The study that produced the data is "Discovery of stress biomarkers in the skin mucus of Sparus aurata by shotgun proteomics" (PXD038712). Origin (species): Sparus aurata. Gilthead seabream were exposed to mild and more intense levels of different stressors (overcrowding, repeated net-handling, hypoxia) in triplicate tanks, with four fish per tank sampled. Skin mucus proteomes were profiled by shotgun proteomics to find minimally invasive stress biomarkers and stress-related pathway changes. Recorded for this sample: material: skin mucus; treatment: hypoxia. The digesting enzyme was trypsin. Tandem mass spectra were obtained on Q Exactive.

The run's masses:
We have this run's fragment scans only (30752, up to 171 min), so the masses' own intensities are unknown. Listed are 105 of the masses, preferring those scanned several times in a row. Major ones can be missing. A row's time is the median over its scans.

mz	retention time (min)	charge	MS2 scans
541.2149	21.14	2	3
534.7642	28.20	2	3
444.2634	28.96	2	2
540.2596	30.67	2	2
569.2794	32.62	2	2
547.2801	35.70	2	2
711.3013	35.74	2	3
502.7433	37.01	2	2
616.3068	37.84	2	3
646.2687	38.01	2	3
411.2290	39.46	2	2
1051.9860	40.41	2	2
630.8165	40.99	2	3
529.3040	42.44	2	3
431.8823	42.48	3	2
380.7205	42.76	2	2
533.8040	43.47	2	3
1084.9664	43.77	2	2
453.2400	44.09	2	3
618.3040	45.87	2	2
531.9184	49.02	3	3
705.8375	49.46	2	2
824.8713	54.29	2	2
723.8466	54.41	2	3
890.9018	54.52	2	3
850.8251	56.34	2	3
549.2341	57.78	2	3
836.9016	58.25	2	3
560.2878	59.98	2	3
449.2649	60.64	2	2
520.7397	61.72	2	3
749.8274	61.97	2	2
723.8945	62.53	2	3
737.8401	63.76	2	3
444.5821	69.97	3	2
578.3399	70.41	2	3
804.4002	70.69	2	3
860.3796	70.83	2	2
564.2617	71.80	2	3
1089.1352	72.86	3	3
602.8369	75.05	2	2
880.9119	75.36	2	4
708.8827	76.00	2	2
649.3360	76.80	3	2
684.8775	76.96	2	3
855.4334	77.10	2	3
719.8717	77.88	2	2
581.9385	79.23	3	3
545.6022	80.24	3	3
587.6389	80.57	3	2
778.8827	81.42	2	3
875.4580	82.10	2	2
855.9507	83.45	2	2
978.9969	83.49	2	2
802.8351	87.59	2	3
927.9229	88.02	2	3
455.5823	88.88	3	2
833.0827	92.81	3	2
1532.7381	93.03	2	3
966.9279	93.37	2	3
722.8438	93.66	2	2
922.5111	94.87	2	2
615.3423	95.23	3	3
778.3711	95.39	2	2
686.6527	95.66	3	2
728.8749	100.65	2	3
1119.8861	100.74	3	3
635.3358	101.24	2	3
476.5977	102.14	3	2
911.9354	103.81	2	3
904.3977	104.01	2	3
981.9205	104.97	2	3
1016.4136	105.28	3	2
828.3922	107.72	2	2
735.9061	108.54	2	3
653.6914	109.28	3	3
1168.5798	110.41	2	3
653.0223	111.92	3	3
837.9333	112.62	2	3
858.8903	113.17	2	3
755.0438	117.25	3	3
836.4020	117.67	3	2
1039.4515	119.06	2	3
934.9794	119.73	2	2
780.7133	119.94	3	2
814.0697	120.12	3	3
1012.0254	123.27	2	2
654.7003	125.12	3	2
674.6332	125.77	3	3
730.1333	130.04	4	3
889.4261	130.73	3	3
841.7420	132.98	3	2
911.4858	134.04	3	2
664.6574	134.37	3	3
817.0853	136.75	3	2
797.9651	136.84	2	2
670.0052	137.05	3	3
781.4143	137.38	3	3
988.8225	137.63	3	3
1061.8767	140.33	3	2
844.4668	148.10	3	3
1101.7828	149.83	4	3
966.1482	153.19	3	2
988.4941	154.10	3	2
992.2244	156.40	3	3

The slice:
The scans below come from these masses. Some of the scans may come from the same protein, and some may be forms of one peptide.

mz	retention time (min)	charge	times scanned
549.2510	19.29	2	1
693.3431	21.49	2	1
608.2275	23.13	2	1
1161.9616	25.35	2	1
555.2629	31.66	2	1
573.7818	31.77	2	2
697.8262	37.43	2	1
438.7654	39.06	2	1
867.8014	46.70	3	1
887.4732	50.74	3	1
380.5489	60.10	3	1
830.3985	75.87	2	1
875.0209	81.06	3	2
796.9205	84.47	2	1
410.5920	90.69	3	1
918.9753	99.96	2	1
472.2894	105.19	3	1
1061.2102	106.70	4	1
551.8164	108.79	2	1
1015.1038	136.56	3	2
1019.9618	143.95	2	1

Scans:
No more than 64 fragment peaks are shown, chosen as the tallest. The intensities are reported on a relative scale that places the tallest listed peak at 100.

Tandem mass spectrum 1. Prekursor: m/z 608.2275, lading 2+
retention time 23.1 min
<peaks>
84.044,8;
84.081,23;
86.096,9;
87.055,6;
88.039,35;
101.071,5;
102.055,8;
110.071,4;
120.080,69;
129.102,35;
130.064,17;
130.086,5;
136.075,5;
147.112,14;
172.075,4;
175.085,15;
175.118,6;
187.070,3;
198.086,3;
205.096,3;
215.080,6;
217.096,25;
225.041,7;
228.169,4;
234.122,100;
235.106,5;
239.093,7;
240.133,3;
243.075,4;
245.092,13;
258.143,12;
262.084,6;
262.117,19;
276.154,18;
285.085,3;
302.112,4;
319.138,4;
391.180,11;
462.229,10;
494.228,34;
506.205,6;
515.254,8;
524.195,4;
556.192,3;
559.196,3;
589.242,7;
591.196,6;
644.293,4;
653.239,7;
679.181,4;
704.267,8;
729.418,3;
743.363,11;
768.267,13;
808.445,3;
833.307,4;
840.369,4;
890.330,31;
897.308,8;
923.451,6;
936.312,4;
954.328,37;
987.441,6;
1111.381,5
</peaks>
Best match: NFGEDM(ox)DDEK - very strong, 99%
Source protein: Polyadenylate-binding protein (pabpc1a, A0A671V875)
Matched peaks:
147.112	y1
276.154	y2
391.180	y3
506.205	y4
653.239	y5
768.267	y6
897.308	y7
954.328	y8
262.117	b2
319.138	b3
129.102	y1-18
130.086	y1-17
258.143	y2-18
589.242	y5-64
704.267	y6-64
833.307	y7-64
890.330	y8-64
936.312	y8-18
245.092	b2-17
302.112	b3-17
87.055	a1
234.122	a2
187.070	internal-GE
205.096	internal-FG
84.044	imm(E-18)
84.081	imm(K-17)
88.039	imm(D)
102.055	imm(E)
120.080	imm(F)

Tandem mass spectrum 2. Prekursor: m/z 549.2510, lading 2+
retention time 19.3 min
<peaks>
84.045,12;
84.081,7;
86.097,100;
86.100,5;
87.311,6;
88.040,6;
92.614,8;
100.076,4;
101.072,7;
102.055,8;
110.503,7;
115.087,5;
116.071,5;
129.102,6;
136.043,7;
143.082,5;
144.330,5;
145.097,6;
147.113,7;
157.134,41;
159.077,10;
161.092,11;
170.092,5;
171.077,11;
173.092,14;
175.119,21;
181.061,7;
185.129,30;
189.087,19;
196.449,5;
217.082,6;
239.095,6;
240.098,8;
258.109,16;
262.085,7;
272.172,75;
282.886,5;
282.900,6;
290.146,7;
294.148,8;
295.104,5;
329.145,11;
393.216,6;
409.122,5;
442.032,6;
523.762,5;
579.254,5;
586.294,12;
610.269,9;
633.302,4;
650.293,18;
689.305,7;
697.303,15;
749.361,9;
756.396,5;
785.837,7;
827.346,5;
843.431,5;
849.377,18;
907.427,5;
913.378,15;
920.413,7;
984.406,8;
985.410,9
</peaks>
Best match: IASESGC(cam)VM(ox)K - very strong, 99%
Source protein: Uncharacterized LOC115582431 (LOC115582431, A0A671USS1)
Matched peaks:
147.113	y1
294.148	y2
393.216	y3
610.269	y5
697.303	y6
913.378	y8
984.406	y9
185.129	b2
129.102	y1-18
633.302	y6-64
849.377	y8-64
920.413	y9-64
157.134	a2
84.045	imm(E-18)
84.081	imm(K-17)
86.097	imm(L/I)
102.055	imm(E)
985.410	y9 13C

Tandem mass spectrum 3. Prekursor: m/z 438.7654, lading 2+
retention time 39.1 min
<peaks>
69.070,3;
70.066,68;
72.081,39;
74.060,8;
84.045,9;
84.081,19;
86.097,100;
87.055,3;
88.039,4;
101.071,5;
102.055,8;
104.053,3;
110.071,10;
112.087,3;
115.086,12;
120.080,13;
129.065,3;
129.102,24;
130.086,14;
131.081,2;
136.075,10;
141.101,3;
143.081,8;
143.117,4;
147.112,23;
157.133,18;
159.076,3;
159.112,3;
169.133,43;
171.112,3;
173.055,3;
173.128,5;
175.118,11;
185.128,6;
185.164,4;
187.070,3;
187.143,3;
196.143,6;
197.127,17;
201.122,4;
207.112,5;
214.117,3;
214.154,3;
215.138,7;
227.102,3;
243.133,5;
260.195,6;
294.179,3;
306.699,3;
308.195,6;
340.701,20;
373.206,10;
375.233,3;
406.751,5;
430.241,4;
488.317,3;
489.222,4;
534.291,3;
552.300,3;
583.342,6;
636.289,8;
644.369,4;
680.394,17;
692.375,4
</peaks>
Best match: none found

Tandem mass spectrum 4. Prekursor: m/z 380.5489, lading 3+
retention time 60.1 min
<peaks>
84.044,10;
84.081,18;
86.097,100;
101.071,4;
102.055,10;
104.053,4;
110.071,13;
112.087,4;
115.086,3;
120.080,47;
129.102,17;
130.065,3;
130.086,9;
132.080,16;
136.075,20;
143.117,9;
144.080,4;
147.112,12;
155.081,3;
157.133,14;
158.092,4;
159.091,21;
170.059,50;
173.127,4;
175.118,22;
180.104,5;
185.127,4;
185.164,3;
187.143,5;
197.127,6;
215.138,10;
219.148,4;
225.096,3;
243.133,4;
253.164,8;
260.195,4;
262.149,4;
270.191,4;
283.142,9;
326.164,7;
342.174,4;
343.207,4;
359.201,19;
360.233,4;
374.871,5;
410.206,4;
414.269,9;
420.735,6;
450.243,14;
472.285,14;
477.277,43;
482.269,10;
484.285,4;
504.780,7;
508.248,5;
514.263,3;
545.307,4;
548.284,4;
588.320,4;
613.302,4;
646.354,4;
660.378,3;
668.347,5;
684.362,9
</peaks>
Best match: WIRPDLPSR - very strong, 99%
Source protein: Cystathionine beta-synthase (CBS, A0A671XCX4)
Matched peaks:
175.118	y1
262.149	y2
359.201	y3
180.104	y3^2
472.285	y4
684.362	y6
420.735	y7^2
477.277	y8^2
668.347	b5
158.092	y1-17
342.174	y3-17
326.164	b5-17^2
374.871	p-17^3
482.269	internal-IRPD
86.097	imm(L/I)
112.087	imm(R-17)
159.091	imm(W)

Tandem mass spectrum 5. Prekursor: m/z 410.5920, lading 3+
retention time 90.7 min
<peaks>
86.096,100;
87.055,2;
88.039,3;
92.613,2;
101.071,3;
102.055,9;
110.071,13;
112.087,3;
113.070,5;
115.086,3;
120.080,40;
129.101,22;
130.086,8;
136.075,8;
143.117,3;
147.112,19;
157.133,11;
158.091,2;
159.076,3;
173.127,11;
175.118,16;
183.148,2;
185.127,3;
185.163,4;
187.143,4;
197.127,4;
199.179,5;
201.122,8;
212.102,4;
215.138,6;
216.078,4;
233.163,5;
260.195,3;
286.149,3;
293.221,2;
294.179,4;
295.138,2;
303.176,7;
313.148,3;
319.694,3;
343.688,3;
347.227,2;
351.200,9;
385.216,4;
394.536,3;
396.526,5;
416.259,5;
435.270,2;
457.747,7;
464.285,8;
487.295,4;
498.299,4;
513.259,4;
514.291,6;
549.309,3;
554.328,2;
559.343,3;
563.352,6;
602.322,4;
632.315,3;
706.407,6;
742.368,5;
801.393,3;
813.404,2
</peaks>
Best match: LKPNTLVLGFK - very strong, 99%
Source protein: Solute carrier family 12 member 2 (SLC12A2, A0A671XM00)
Matched peaks:
147.112	y1
294.179	y2
351.200	y3
464.285	y4
563.352	y5
554.328	b5
129.101	y1-18
130.086	y1-17
435.270	b4-18
187.143	internal-TL-28
197.127	internal-TL-18
212.102	internal-PN
215.138	internal-TL
295.138	internal-PNT-18
313.148	internal-PNT
86.096	imm(L/I)
87.055	imm(N)
120.080	imm(F)

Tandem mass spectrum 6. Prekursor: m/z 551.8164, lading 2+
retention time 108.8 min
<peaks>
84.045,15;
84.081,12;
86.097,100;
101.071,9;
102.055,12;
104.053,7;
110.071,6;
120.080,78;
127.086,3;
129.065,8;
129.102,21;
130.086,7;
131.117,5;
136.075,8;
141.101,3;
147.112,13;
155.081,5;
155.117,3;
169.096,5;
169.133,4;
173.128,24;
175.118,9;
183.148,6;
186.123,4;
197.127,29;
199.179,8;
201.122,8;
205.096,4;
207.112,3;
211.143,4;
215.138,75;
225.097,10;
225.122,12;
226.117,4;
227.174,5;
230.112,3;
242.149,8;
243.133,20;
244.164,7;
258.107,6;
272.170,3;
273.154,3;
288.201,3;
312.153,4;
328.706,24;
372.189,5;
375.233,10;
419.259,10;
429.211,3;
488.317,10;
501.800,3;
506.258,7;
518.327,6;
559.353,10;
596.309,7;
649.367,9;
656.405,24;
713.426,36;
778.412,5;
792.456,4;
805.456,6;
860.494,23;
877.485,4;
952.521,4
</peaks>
Best match: ELFGPALSIR - very strong, 99%
Source protein: a variant or close relative of Polyadenylate-binding protein (pabpc1a, A0A671V875)
Matched peaks:
175.118	y1
288.201	y2
375.233	y3
488.317	y4
559.353	y5
656.405	y6
328.706	y6^2
713.426	y7
860.494	y8
243.133	b2
225.122	b2-18
372.189	b3-18
429.211	b4-18
102.055	a1
215.138	a2
127.086	internal-GP-28
141.101	internal-PA-28
155.081	internal-GP
169.096	internal-PA
173.128	internal-LS-28
201.122	internal-LS
205.096	internal-FG
226.117	internal-GPA
84.045	imm(E-18)
86.097	imm(L/I)
120.080	imm(F)
Further peaks fit a co-eluting peptide: EISIQEFGVMVSGKK, 3+, precursor 551.29. Ions: y1 147.112, y4 419.259, y5 518.327, y6 649.367, y8 805.456, y9 952.521

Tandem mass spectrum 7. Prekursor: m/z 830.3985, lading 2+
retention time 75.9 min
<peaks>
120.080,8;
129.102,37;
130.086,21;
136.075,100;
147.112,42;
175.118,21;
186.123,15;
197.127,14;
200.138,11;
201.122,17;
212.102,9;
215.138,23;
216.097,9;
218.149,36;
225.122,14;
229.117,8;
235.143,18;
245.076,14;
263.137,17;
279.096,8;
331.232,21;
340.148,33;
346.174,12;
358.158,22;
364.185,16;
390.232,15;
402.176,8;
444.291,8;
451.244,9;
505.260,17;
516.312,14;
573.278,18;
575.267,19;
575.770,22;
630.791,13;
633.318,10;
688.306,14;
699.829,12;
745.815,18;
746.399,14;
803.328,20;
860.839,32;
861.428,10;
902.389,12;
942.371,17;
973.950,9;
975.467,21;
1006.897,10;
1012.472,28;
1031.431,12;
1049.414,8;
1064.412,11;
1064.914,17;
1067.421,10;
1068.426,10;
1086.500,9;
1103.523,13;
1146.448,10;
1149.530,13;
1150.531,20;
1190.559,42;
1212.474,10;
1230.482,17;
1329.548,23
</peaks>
Best match: VYTFHGDC(cam)SYVLAK - very strong, 99%
Source protein: VWFD domain-containing protein (A0A671UB16)
Matched peaks:
147.112	y1
218.149	y2
331.232	y3
1012.472	y9
1149.530	y10
575.267	y10^2
263.137	b2
364.185	b3
1067.421	b9
1230.482	b10
1329.548	b11
129.102	y1-18
130.086	y1-17
200.138	y2-18
201.122	y2-17
346.174	b3-18
1049.414	b9-18
1212.474	b10-18
235.143	a2
120.080	imm(F)
136.075	imm(Y)
575.770	y10^2 13C
1068.426	b9 13C
Further peaks fit a co-eluting peptide: TYHGTLNDEYDEYDDDDDEDRNDEVIR, 4+, precursor 831.09. Ions: y1 175.118, b3 402.176, y4 516.312, b8 902.389, b9 1031.431

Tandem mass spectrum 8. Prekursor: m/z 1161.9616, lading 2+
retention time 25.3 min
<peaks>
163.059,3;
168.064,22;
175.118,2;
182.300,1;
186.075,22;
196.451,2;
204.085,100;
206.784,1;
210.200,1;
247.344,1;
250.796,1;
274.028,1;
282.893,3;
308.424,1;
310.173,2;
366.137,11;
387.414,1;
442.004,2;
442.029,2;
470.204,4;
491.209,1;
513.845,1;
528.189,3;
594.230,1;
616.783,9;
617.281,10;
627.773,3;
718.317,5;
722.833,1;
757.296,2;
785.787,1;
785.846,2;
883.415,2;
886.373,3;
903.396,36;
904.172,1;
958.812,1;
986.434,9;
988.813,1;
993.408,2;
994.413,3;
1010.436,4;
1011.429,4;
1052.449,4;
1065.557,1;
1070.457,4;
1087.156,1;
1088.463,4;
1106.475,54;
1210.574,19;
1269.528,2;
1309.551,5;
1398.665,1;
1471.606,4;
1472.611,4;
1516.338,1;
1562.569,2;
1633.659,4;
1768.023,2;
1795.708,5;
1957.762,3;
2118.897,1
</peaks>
Best match: N(HexNAc3Hex5)ATFC(cam)YK - strong, 90%
Source protein: VWFD domain-containing protein (A0A671UB16)
Matched peaks:
310.173	y2
470.204	y3
617.281	y4
718.317	y5
594.230	b5
757.296	b6
168.064	oxonium HexNAc-2H2O
186.075	oxonium HexNAc-H2O
204.085	oxonium HexNAc
366.137	oxonium HexHexNAc
528.189	oxonium Hex2HexNAc
903.396	Y0
1106.475	Y1
1309.551	Y2
1471.606	Y3
1633.659	Y4
1795.708	Y5
1472.611	Y3 13C

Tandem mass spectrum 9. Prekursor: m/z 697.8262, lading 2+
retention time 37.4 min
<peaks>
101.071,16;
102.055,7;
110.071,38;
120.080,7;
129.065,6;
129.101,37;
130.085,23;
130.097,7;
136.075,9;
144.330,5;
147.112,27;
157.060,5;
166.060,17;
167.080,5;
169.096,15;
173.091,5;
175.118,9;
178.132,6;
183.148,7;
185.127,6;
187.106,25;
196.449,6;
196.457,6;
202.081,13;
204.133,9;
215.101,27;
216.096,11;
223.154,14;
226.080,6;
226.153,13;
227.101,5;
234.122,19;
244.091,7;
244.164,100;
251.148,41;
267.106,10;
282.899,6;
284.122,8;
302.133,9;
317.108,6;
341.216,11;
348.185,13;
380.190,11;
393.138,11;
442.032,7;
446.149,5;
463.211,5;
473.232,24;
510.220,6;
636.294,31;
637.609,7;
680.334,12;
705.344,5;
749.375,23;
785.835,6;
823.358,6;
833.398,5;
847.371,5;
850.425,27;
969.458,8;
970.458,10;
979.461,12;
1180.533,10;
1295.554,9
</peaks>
Best match: VDSNETLYGGDPK - very strong, 99%
Source protein: VPS35 endosomal protein-sorting factor-like (VPS35L, A0A671TX63)
Matched peaks:
147.112	y1
244.164	y2
473.232	y5
636.294	y6
749.375	y7
850.425	y8
979.461	y9
1180.533	y11
1295.554	y12
215.101	b2
302.133	b3
129.101	y1-18
130.085	y1-17
226.153	y2-18
833.398	y8-17
284.122	b3-18
187.106	a2
202.081	internal-SN
216.096	internal-NE-28
226.080	internal-NE-18
244.091	internal-NE
317.108	internal-DSN
393.138	internal-YGGD
446.149	internal-DSNE
102.055	imm(E)
136.075	imm(Y)

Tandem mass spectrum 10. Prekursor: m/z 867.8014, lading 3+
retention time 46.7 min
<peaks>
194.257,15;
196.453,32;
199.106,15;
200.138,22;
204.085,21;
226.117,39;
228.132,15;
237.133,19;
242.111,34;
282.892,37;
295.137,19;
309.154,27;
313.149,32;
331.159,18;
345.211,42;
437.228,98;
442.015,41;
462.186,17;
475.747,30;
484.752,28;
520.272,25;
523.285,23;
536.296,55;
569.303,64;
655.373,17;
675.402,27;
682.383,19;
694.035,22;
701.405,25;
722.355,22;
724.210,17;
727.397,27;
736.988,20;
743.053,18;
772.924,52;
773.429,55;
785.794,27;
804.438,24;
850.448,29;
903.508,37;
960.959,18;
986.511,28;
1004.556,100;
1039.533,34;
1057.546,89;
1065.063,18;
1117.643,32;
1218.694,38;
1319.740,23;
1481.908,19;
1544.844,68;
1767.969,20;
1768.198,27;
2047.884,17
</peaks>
Best match: STAKPVQTTAPEATTLTVETTKPTK - strong, 90%
Source protein: VWFD domain-containing protein (A0A671UB16)
Matched peaks:
345.211	y3
675.402	y6
804.438	y7
903.508	y8
1004.556	y9
1117.643	y10
1218.694	y11
1319.740	y12
1065.063	b21^2
242.111	b3-18
484.752	b10-17^2
313.149	internal-QTT-18
331.159	internal-QTT

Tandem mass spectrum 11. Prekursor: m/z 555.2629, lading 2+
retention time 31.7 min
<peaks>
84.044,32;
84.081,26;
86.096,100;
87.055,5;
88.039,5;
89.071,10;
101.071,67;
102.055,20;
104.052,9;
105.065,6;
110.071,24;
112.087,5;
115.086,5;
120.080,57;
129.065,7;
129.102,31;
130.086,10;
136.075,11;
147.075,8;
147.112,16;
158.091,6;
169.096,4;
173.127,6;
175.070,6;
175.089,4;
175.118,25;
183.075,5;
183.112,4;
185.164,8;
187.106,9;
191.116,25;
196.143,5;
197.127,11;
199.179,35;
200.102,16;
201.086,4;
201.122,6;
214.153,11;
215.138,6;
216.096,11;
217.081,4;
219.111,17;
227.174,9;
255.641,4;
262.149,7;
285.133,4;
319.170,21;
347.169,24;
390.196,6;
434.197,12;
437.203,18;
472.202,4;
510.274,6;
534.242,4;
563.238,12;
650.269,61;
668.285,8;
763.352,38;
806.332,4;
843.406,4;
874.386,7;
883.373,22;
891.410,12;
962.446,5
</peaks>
Best match: FAQISEDSGR - very strong, 99%
Source protein: SLIT-ROBO Rho GTPase-activating protein 2 (SRGAP2C, A0A671UXZ9)
Matched peaks:
175.118	y1
319.170	y3
434.197	y4
563.238	y5
650.269	y6
763.352	y7
891.410	y8
962.446	y9
219.111	b2
347.169	b3
158.091	y1-17
874.386	y8-17
437.203	y8-18^2
191.116	a2
173.127	internal-IS-28
183.112	internal-IS-18
200.102	internal-AQ
201.122	internal-IS
217.081	internal-SE
84.044	imm(E-18)
86.096	imm(L/I)
88.039	imm(D)
101.071	imm(Q)
102.055	imm(E)
112.087	imm(R-17)
120.080	imm(F)

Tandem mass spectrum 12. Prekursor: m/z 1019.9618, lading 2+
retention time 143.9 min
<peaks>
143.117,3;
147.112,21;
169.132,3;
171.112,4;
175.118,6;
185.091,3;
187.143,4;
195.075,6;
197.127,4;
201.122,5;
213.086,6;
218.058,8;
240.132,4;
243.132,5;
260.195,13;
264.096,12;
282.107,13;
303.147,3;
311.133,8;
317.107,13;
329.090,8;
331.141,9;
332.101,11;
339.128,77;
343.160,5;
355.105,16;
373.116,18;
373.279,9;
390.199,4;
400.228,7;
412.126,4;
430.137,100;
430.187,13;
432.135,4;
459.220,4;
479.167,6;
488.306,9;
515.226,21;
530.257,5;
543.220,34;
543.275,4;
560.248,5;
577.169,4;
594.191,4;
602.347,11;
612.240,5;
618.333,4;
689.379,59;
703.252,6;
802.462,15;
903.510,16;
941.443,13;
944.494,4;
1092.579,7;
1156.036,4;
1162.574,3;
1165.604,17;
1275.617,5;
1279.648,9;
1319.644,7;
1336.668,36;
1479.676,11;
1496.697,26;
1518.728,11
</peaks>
Best match: (pyro)-QTC(cam)GLC(cam)GNFDTISNDLIK - very strong, 99%
Source protein: VWFD domain-containing protein (A0A671UB16)
Matched peaks:
147.112	y1
260.195	y2
373.279	y3
488.306	y4
602.347	y5
689.379	y6
802.462	y7
903.510	y8
1165.604	y10
1279.648	y11
1336.668	y12
1496.697	y13
213.086	b2
373.116	b3
430.137	b4
543.220	b5
703.252	b6
1319.644	y12-17
1479.676	y13-17
195.075	b2-18
355.105	b3-18
412.126	b4-18
185.091	a2
515.226	a5
143.117	internal-GL-28
171.112	internal-GL
201.122	internal-IS
218.058	internal-C(cam)G
317.107	internal-SND
331.141	internal-C(cam)GL
332.101	internal-C(cam)GN
343.160	internal-NDL
479.167	internal-C(cam)GNF

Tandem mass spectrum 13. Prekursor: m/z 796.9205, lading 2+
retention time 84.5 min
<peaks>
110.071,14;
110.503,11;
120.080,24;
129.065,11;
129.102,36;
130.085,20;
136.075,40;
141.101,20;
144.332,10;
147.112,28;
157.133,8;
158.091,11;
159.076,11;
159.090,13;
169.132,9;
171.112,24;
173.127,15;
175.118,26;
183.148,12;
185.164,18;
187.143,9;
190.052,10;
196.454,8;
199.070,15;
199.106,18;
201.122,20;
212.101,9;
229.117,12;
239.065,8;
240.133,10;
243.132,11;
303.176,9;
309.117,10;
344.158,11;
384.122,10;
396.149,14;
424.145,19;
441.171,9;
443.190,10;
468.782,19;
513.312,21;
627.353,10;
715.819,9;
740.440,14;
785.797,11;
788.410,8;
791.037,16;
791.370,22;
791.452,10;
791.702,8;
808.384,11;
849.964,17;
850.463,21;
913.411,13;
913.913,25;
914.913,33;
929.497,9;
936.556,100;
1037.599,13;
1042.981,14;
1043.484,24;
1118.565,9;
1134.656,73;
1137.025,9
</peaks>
Best match: EGTGNPTPVLNPLAGR - very strong, 99%
Source protein: CCR4-NOT transcription complex subunit 2 (CNOT2, A0A671TVI7)
Matched peaks:
175.118	y1
303.176	y3
513.312	y5
627.353	y6
740.440	y7
936.556	y9
468.782	y9^2
1037.599	y10
1134.656	y11
158.091	y1-17
441.171	b5-18
159.076	a2
788.410	p-17^2

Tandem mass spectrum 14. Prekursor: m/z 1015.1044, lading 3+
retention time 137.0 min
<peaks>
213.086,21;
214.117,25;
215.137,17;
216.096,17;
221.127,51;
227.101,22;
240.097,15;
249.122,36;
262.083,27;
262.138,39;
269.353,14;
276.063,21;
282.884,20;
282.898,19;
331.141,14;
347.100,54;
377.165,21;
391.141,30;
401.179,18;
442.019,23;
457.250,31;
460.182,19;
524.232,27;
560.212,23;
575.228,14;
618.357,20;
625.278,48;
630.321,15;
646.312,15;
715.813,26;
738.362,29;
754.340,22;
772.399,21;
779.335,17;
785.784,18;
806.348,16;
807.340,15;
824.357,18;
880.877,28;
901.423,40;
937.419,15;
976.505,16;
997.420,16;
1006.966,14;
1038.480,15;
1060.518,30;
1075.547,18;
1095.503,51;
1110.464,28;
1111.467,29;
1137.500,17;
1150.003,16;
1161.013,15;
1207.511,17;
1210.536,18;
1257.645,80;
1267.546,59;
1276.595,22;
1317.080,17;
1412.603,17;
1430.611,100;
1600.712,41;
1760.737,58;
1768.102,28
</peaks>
Best match: FTC(cam)TTNVC(cam)DAIC(cam)GIYGDGHYITFDDK - very strong, 99%
Source protein: VWFD domain-containing protein (A0A671UB16)
Matched peaks:
262.138	y2
377.165	y3
524.232	y4
625.278	y5
738.362	y6
901.423	y7
1038.480	y8
1095.503	y9
1210.536	y10
1267.546	y11
1430.611	y12
715.813	y12^2
1600.712	y14
1760.737	y15
880.877	y15^2
937.419	y16^2
1110.464	y19^2
249.122	b2
824.357	b7
1412.603	y12-18
391.141	b3-18
806.348	b7-18
221.127	a2
214.117	internal-NV
215.137	internal-IT
216.096	internal-TN
262.083	internal-TC(cam)
276.063	internal-C(cam)D
331.141	internal-IC(cam)G
347.100	internal-C(cam)DA
460.182	internal-C(cam)DAI

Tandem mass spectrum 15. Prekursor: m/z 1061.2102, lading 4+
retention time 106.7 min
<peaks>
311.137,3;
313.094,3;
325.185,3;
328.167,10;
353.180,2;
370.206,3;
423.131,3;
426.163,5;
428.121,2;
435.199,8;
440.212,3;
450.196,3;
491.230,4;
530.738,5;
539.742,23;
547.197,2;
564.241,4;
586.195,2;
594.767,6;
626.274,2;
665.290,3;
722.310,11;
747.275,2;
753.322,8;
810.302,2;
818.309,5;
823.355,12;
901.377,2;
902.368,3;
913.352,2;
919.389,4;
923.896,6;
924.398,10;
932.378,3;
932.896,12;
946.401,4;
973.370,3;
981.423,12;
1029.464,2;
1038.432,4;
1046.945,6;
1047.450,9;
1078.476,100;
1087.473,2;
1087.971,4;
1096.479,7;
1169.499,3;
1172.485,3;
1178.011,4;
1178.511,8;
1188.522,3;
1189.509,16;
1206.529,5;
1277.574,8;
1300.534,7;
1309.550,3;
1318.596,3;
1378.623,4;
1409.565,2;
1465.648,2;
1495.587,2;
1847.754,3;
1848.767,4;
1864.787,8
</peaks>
Best match: QGALSC(cam)SGGTKPSSPSC(cam)MAPMVYFDC(cam)STAQPGTTGTEC(cam)QK - strong, 90%
Source protein: VWFD domain-containing protein (A0A671UB16)
Matched peaks:
435.199	y3
564.241	y4
665.290	y5
722.310	y6
823.355	y7
924.398	y8
981.423	y9
1078.476	y10
539.742	y10^2
1206.529	y11
1277.574	y12
1378.623	y13
1465.648	y14
1189.509	y21^2
370.206	b4
919.389	b10
1318.596	b14
1864.787	b19
932.896	b19^2
1046.945	b21^2
1096.479	b22^2
1178.011	b23^2
530.738	y10-18^2
1188.522	y11-18
594.767	y11-18^2
353.180	b4-17
440.212	b5-17
901.377	b10-18
902.368	b10-17
1029.464	b11-18
1847.754	b19-17
923.896	b19-18^2
1038.432	b21-17^2
1087.473	b22-18^2
1087.971	b22-17^2
1169.499	b23-17^2
1300.534	b25-17^2
311.137	internal-YF
328.167	internal-PMV
423.131	internal-FDC(cam)
426.163	internal-YFD
491.230	internal-PMVY
547.197	internal-PSC(cam)MA
586.195	internal-YFDC(cam)
753.322	internal-PMVYFD
1047.450	b21^2 13C
1178.511	b23^2 13C
1848.767	b19-17 13C

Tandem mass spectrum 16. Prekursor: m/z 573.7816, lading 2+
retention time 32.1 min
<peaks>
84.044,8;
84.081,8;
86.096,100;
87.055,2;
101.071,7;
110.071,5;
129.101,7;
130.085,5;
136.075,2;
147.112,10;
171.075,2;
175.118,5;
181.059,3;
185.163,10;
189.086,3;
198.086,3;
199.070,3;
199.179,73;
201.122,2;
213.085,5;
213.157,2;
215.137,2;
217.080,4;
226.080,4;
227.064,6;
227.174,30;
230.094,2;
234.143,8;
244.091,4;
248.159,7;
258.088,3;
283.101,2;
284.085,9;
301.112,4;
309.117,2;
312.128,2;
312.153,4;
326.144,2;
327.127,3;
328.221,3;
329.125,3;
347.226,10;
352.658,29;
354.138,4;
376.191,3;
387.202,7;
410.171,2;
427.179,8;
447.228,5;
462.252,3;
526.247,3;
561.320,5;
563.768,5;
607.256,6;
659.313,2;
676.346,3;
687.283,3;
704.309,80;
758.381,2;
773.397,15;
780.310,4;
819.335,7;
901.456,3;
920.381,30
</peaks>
Best match: LITDPC(cam)ASNR - very strong, 99%
Source protein: VWFD domain-containing protein (A0A671UB16)
Matched peaks:
175.118	y1
376.191	y3
447.228	y4
607.256	y5
704.309	y6
352.658	y6^2
819.335	y7
410.171	y7^2
920.381	y8
227.174	b2
328.221	b3
687.283	y6-17
199.179	a2
189.086	internal-TD-28
199.070	internal-TD-18
213.085	internal-DP
215.137	internal-IT
217.080	internal-TD
230.094	internal-PC(cam)-28
258.088	internal-PC(cam)
329.125	internal-PC(cam)A
86.096	imm(L/I)
87.055	imm(N)

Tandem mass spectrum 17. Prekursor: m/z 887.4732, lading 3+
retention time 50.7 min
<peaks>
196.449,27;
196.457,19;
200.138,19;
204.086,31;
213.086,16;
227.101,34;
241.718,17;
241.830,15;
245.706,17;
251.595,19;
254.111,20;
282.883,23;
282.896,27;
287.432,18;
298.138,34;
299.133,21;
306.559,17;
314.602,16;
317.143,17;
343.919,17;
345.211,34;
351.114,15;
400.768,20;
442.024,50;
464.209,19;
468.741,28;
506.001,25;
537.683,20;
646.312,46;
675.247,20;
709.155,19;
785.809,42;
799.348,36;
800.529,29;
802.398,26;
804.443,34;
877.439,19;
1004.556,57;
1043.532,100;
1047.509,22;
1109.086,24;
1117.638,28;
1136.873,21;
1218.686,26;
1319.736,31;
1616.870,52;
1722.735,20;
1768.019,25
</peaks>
Best match: GSTAKPVQ(deam)TTAPEATTLTVETTKPTK selected as M+1 - strong, 90%
Source protein: VWFD domain-containing protein (A0A671UB16)
Matched peaks:
345.211	y3
804.443	y7
1004.556	y9
1117.638	y10
1218.686	y11
1319.736	y12
1616.870	y15
317.143	b4
1043.532	b11
299.133	b4-18
298.138	internal-APE

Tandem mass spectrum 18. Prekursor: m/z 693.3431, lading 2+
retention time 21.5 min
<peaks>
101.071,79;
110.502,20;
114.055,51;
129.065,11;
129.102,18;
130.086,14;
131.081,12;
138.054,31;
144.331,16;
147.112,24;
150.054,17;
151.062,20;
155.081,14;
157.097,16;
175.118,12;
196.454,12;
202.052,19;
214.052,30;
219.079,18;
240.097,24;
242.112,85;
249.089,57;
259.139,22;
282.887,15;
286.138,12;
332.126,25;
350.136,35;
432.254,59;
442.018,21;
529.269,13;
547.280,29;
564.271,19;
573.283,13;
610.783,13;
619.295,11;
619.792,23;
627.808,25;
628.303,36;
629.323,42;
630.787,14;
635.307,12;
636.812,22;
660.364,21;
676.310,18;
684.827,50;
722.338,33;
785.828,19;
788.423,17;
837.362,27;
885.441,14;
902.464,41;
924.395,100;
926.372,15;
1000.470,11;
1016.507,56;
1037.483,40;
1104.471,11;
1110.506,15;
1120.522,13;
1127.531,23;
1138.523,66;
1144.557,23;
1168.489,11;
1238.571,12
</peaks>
Best match: (ac)-AQQNNQLDREK - very strong, 99%
Source protein: Tripartite motif-containing protein 16-like (A0A671Z4R3)
Matched peaks:
147.112	y1
432.254	y3
547.280	y4
660.364	y5
788.423	y6
902.464	y7
1016.507	y8
1144.557	y9
636.812	y10^2
114.055	b1
242.112	b2
129.102	y1-18
130.086	y1-17
529.269	y4-18
885.441	y7-17
1127.531	y9-17
564.271	y9-17^2
627.808	y10-18^2
628.303	y10-17^2
684.827	p-17^2
101.071	imm(Q)
Further peaks fit a co-eluting peptide: TM(ox)TLSDSTNTGSR, 2+, precursor 693.81. Ions: y1 175.118, b2 249.089, b3 350.136, y6 635.307, y7 722.338, y8 837.362, y9 924.395, y10 1037.483, y11 1138.523

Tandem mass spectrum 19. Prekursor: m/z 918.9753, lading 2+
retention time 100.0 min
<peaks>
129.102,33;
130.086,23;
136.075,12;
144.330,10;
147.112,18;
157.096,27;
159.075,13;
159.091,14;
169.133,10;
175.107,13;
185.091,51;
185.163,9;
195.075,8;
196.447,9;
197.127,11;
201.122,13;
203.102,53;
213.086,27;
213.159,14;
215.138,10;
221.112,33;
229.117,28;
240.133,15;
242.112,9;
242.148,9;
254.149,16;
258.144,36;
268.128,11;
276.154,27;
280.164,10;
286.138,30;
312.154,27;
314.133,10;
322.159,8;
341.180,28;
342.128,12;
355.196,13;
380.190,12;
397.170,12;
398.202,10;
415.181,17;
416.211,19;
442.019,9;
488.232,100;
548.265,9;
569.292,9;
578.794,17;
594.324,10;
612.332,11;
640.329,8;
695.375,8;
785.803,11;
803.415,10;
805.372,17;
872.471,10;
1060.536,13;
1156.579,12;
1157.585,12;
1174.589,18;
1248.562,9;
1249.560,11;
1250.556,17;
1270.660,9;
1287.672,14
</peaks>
Best match: GVTTGPVTTSTTAIVETTT - strong, 90%
Source protein: VWFD domain-containing protein (A0A671UB16)
Matched peaks:
221.112	y2
322.159	y3
157.096	b2
258.144	b3
416.211	b5
612.332	b7
1174.589	b13
1287.672	b14
203.102	y2-18
240.133	b3-18
341.180	b4-18
398.202	b5-18
594.324	b7-18
695.375	b8-18
1156.579	b13-18
129.102	a2
254.149	internal-GPV
355.196	internal-TGPV
1157.585	b13-18 13C

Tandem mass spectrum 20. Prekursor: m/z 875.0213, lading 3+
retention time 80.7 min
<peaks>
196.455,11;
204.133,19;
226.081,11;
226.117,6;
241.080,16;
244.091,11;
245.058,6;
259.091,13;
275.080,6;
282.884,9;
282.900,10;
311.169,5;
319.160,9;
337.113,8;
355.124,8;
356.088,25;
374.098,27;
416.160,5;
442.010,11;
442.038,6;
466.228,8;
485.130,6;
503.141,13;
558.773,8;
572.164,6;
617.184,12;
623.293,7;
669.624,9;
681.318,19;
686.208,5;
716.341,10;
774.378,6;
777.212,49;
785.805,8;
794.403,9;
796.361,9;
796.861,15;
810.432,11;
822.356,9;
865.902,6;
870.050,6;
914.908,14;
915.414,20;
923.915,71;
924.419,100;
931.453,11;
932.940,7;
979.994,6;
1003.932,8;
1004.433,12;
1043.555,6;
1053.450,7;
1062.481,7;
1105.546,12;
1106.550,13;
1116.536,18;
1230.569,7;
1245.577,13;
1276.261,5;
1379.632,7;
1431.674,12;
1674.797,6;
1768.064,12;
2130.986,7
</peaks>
Best match: C(pyrocam)TEENC(cam)PGTC(cam)SVEGGAHINTFDGK - moderate, 75%
Source protein: VWFD domain-containing protein (A0A671UB16), if the peptide is right
Matched peaks:
204.133	y2
319.160	y3
466.228	y4
681.318	y6
794.403	y7
931.453	y8
1116.536	y11
558.773	y11^2
1245.577	y12
623.293	y12^2
1431.674	y14
716.341	y14^2
796.361	y15^2
923.915	y18^2
1003.932	y19^2
245.058	b2
374.098	b3
503.141	b4
617.184	b5
777.212	b6
914.908	y18-18^2
915.414	y18-17^2
356.088	b3-18
485.130	b4-18
226.081	internal-EN-18
241.080	internal-EE-18
244.091	internal-EN
259.091	internal-EE
275.080	internal-NC(cam)
416.160	internal-C(cam)PGT
796.861	y15^2 13C
924.419	y18^2 13C
1004.433	y19^2 13C

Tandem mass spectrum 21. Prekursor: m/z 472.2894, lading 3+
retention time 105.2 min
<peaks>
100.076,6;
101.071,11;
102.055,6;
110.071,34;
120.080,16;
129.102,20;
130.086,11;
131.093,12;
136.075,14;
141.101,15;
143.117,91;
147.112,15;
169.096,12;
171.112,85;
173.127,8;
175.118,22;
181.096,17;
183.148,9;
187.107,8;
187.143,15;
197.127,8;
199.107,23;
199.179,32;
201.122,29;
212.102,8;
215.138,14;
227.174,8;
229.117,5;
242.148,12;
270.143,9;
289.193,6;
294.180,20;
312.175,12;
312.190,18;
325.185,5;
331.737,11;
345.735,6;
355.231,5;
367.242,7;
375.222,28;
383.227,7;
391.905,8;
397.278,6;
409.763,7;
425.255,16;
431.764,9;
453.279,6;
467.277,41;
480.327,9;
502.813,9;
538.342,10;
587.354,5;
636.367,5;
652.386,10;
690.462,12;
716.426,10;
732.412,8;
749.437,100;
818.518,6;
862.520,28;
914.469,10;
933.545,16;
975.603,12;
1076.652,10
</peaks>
Best match: AVAPTILPNILHR - very strong, 99%
Source protein: Cystathionine beta-synthase (CBS, A0A671XCX4)
Matched peaks:
175.118	y1
312.175	y2
425.255	y3
538.342	y4
652.386	y5
749.437	y6
375.222	y6^2
862.520	y7
431.764	y7^2
975.603	y8
1076.652	y9
587.354	y10^2
391.905	y10^3
171.112	b2
242.148	b3
732.412	y6-17
143.117	a2
141.101	internal-AP-28
169.096	internal-AP
181.096	internal-PT-18
187.143	internal-TI-28
197.127	internal-TI-18
199.107	internal-PT
199.179	internal-IL-28
212.102	internal-PN
215.138	internal-TI
227.174	internal-IL
270.143	internal-APT
294.180	internal-PTI-18
312.190	internal-PTI
325.185	internal-LPN
383.227	internal-APTI
636.367	internal-PTILPN
110.071	imm(H)

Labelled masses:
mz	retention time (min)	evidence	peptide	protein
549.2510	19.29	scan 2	IASESGC(cam)VM(ox)K	Uncharacterized LOC115582431 (A0A671USS1)
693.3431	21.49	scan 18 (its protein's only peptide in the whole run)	(ac)-AQQNNQLDREK	Tripartite motif-containing protein 16-like (A0A671Z4R3) (rests on one peptide)
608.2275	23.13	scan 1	NFGEDM(ox)DDEK	pabpc1a
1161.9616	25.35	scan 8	N(HexNAc3Hex5)ATFC(cam)YK	VWFD domain-containing protein (A0A671UB16)
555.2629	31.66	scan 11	FAQISEDSGR	SRGAP2C
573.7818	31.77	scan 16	LITDPC(cam)ASNR	VWFD domain-containing protein (A0A671UB16)
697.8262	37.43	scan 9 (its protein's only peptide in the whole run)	VDSNETLYGGDPK	VPS35L (rests on one peptide)
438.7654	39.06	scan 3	unlabelled	-
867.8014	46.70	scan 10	STAKPVQTTAPEATTLTVETTKPTK	VWFD domain-containing protein (A0A671UB16)
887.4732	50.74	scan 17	GSTAKPVQ(deam)TTAPEATTLTVETTKPTK selected as M+1	VWFD domain-containing protein (A0A671UB16)
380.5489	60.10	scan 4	WIRPDLPSR	CBS
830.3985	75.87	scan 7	VYTFHGDC(cam)SYVLAK	VWFD domain-containing protein (A0A671UB16)
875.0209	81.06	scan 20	C(pyrocam)TEENC(cam)PGTC(cam)SVEGGAHINTFDGK (uncertain)	VWFD domain-containing protein (A0A671UB16), if the peptide is right
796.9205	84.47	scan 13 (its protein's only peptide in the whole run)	EGTGNPTPVLNPLAGR	CNOT2 (rests on one peptide)
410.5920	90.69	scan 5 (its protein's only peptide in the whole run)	LKPNTLVLGFK	SLC12A2 (rests on one peptide)
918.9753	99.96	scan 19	GVTTGPVTTSTTAIVETTT	VWFD domain-containing protein (A0A671UB16)
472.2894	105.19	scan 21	AVAPTILPNILHR	CBS
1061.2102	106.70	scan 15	QGALSC(cam)SGGTKPSSPSC(cam)MAPMVYFDC(cam)STAQPGTTGTEC(cam)QK	VWFD domain-containing protein (A0A671UB16)
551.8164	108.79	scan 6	ELFGPALSIR	a variant or close relative of pabpc1a
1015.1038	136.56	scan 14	FTC(cam)TTNVC(cam)DAIC(cam)GIYGDGHYITFDDK	VWFD domain-containing protein (A0A671UB16)
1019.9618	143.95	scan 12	(pyro)-QTC(cam)GLC(cam)GNFDTISNDLIK	VWFD domain-containing protein (A0A671UB16)

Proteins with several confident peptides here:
- Scans 1 and 6: 2 peptides of Polyadenylate-binding protein (pabpc1a, A0A671V875) or of its close relatives.
- Scans 4 and 21: 2 peptides of Cystathionine beta-synthase (CBS, A0A671XCX4). These scans cover residues 67-75 and 95-107 of its 597 residues.
- Scans 7, 8, 10, 12, 14, 15, 16, 17 and 19: 9 peptides of VWFD domain-containing protein (A0A671UB16). These scans cover residues 129-146, 229-235, 348-361, 668-707, 774-799, 951-960, 1202-1220 and 1413-1438 of its 1468 residues. Scan 20 may belong here too.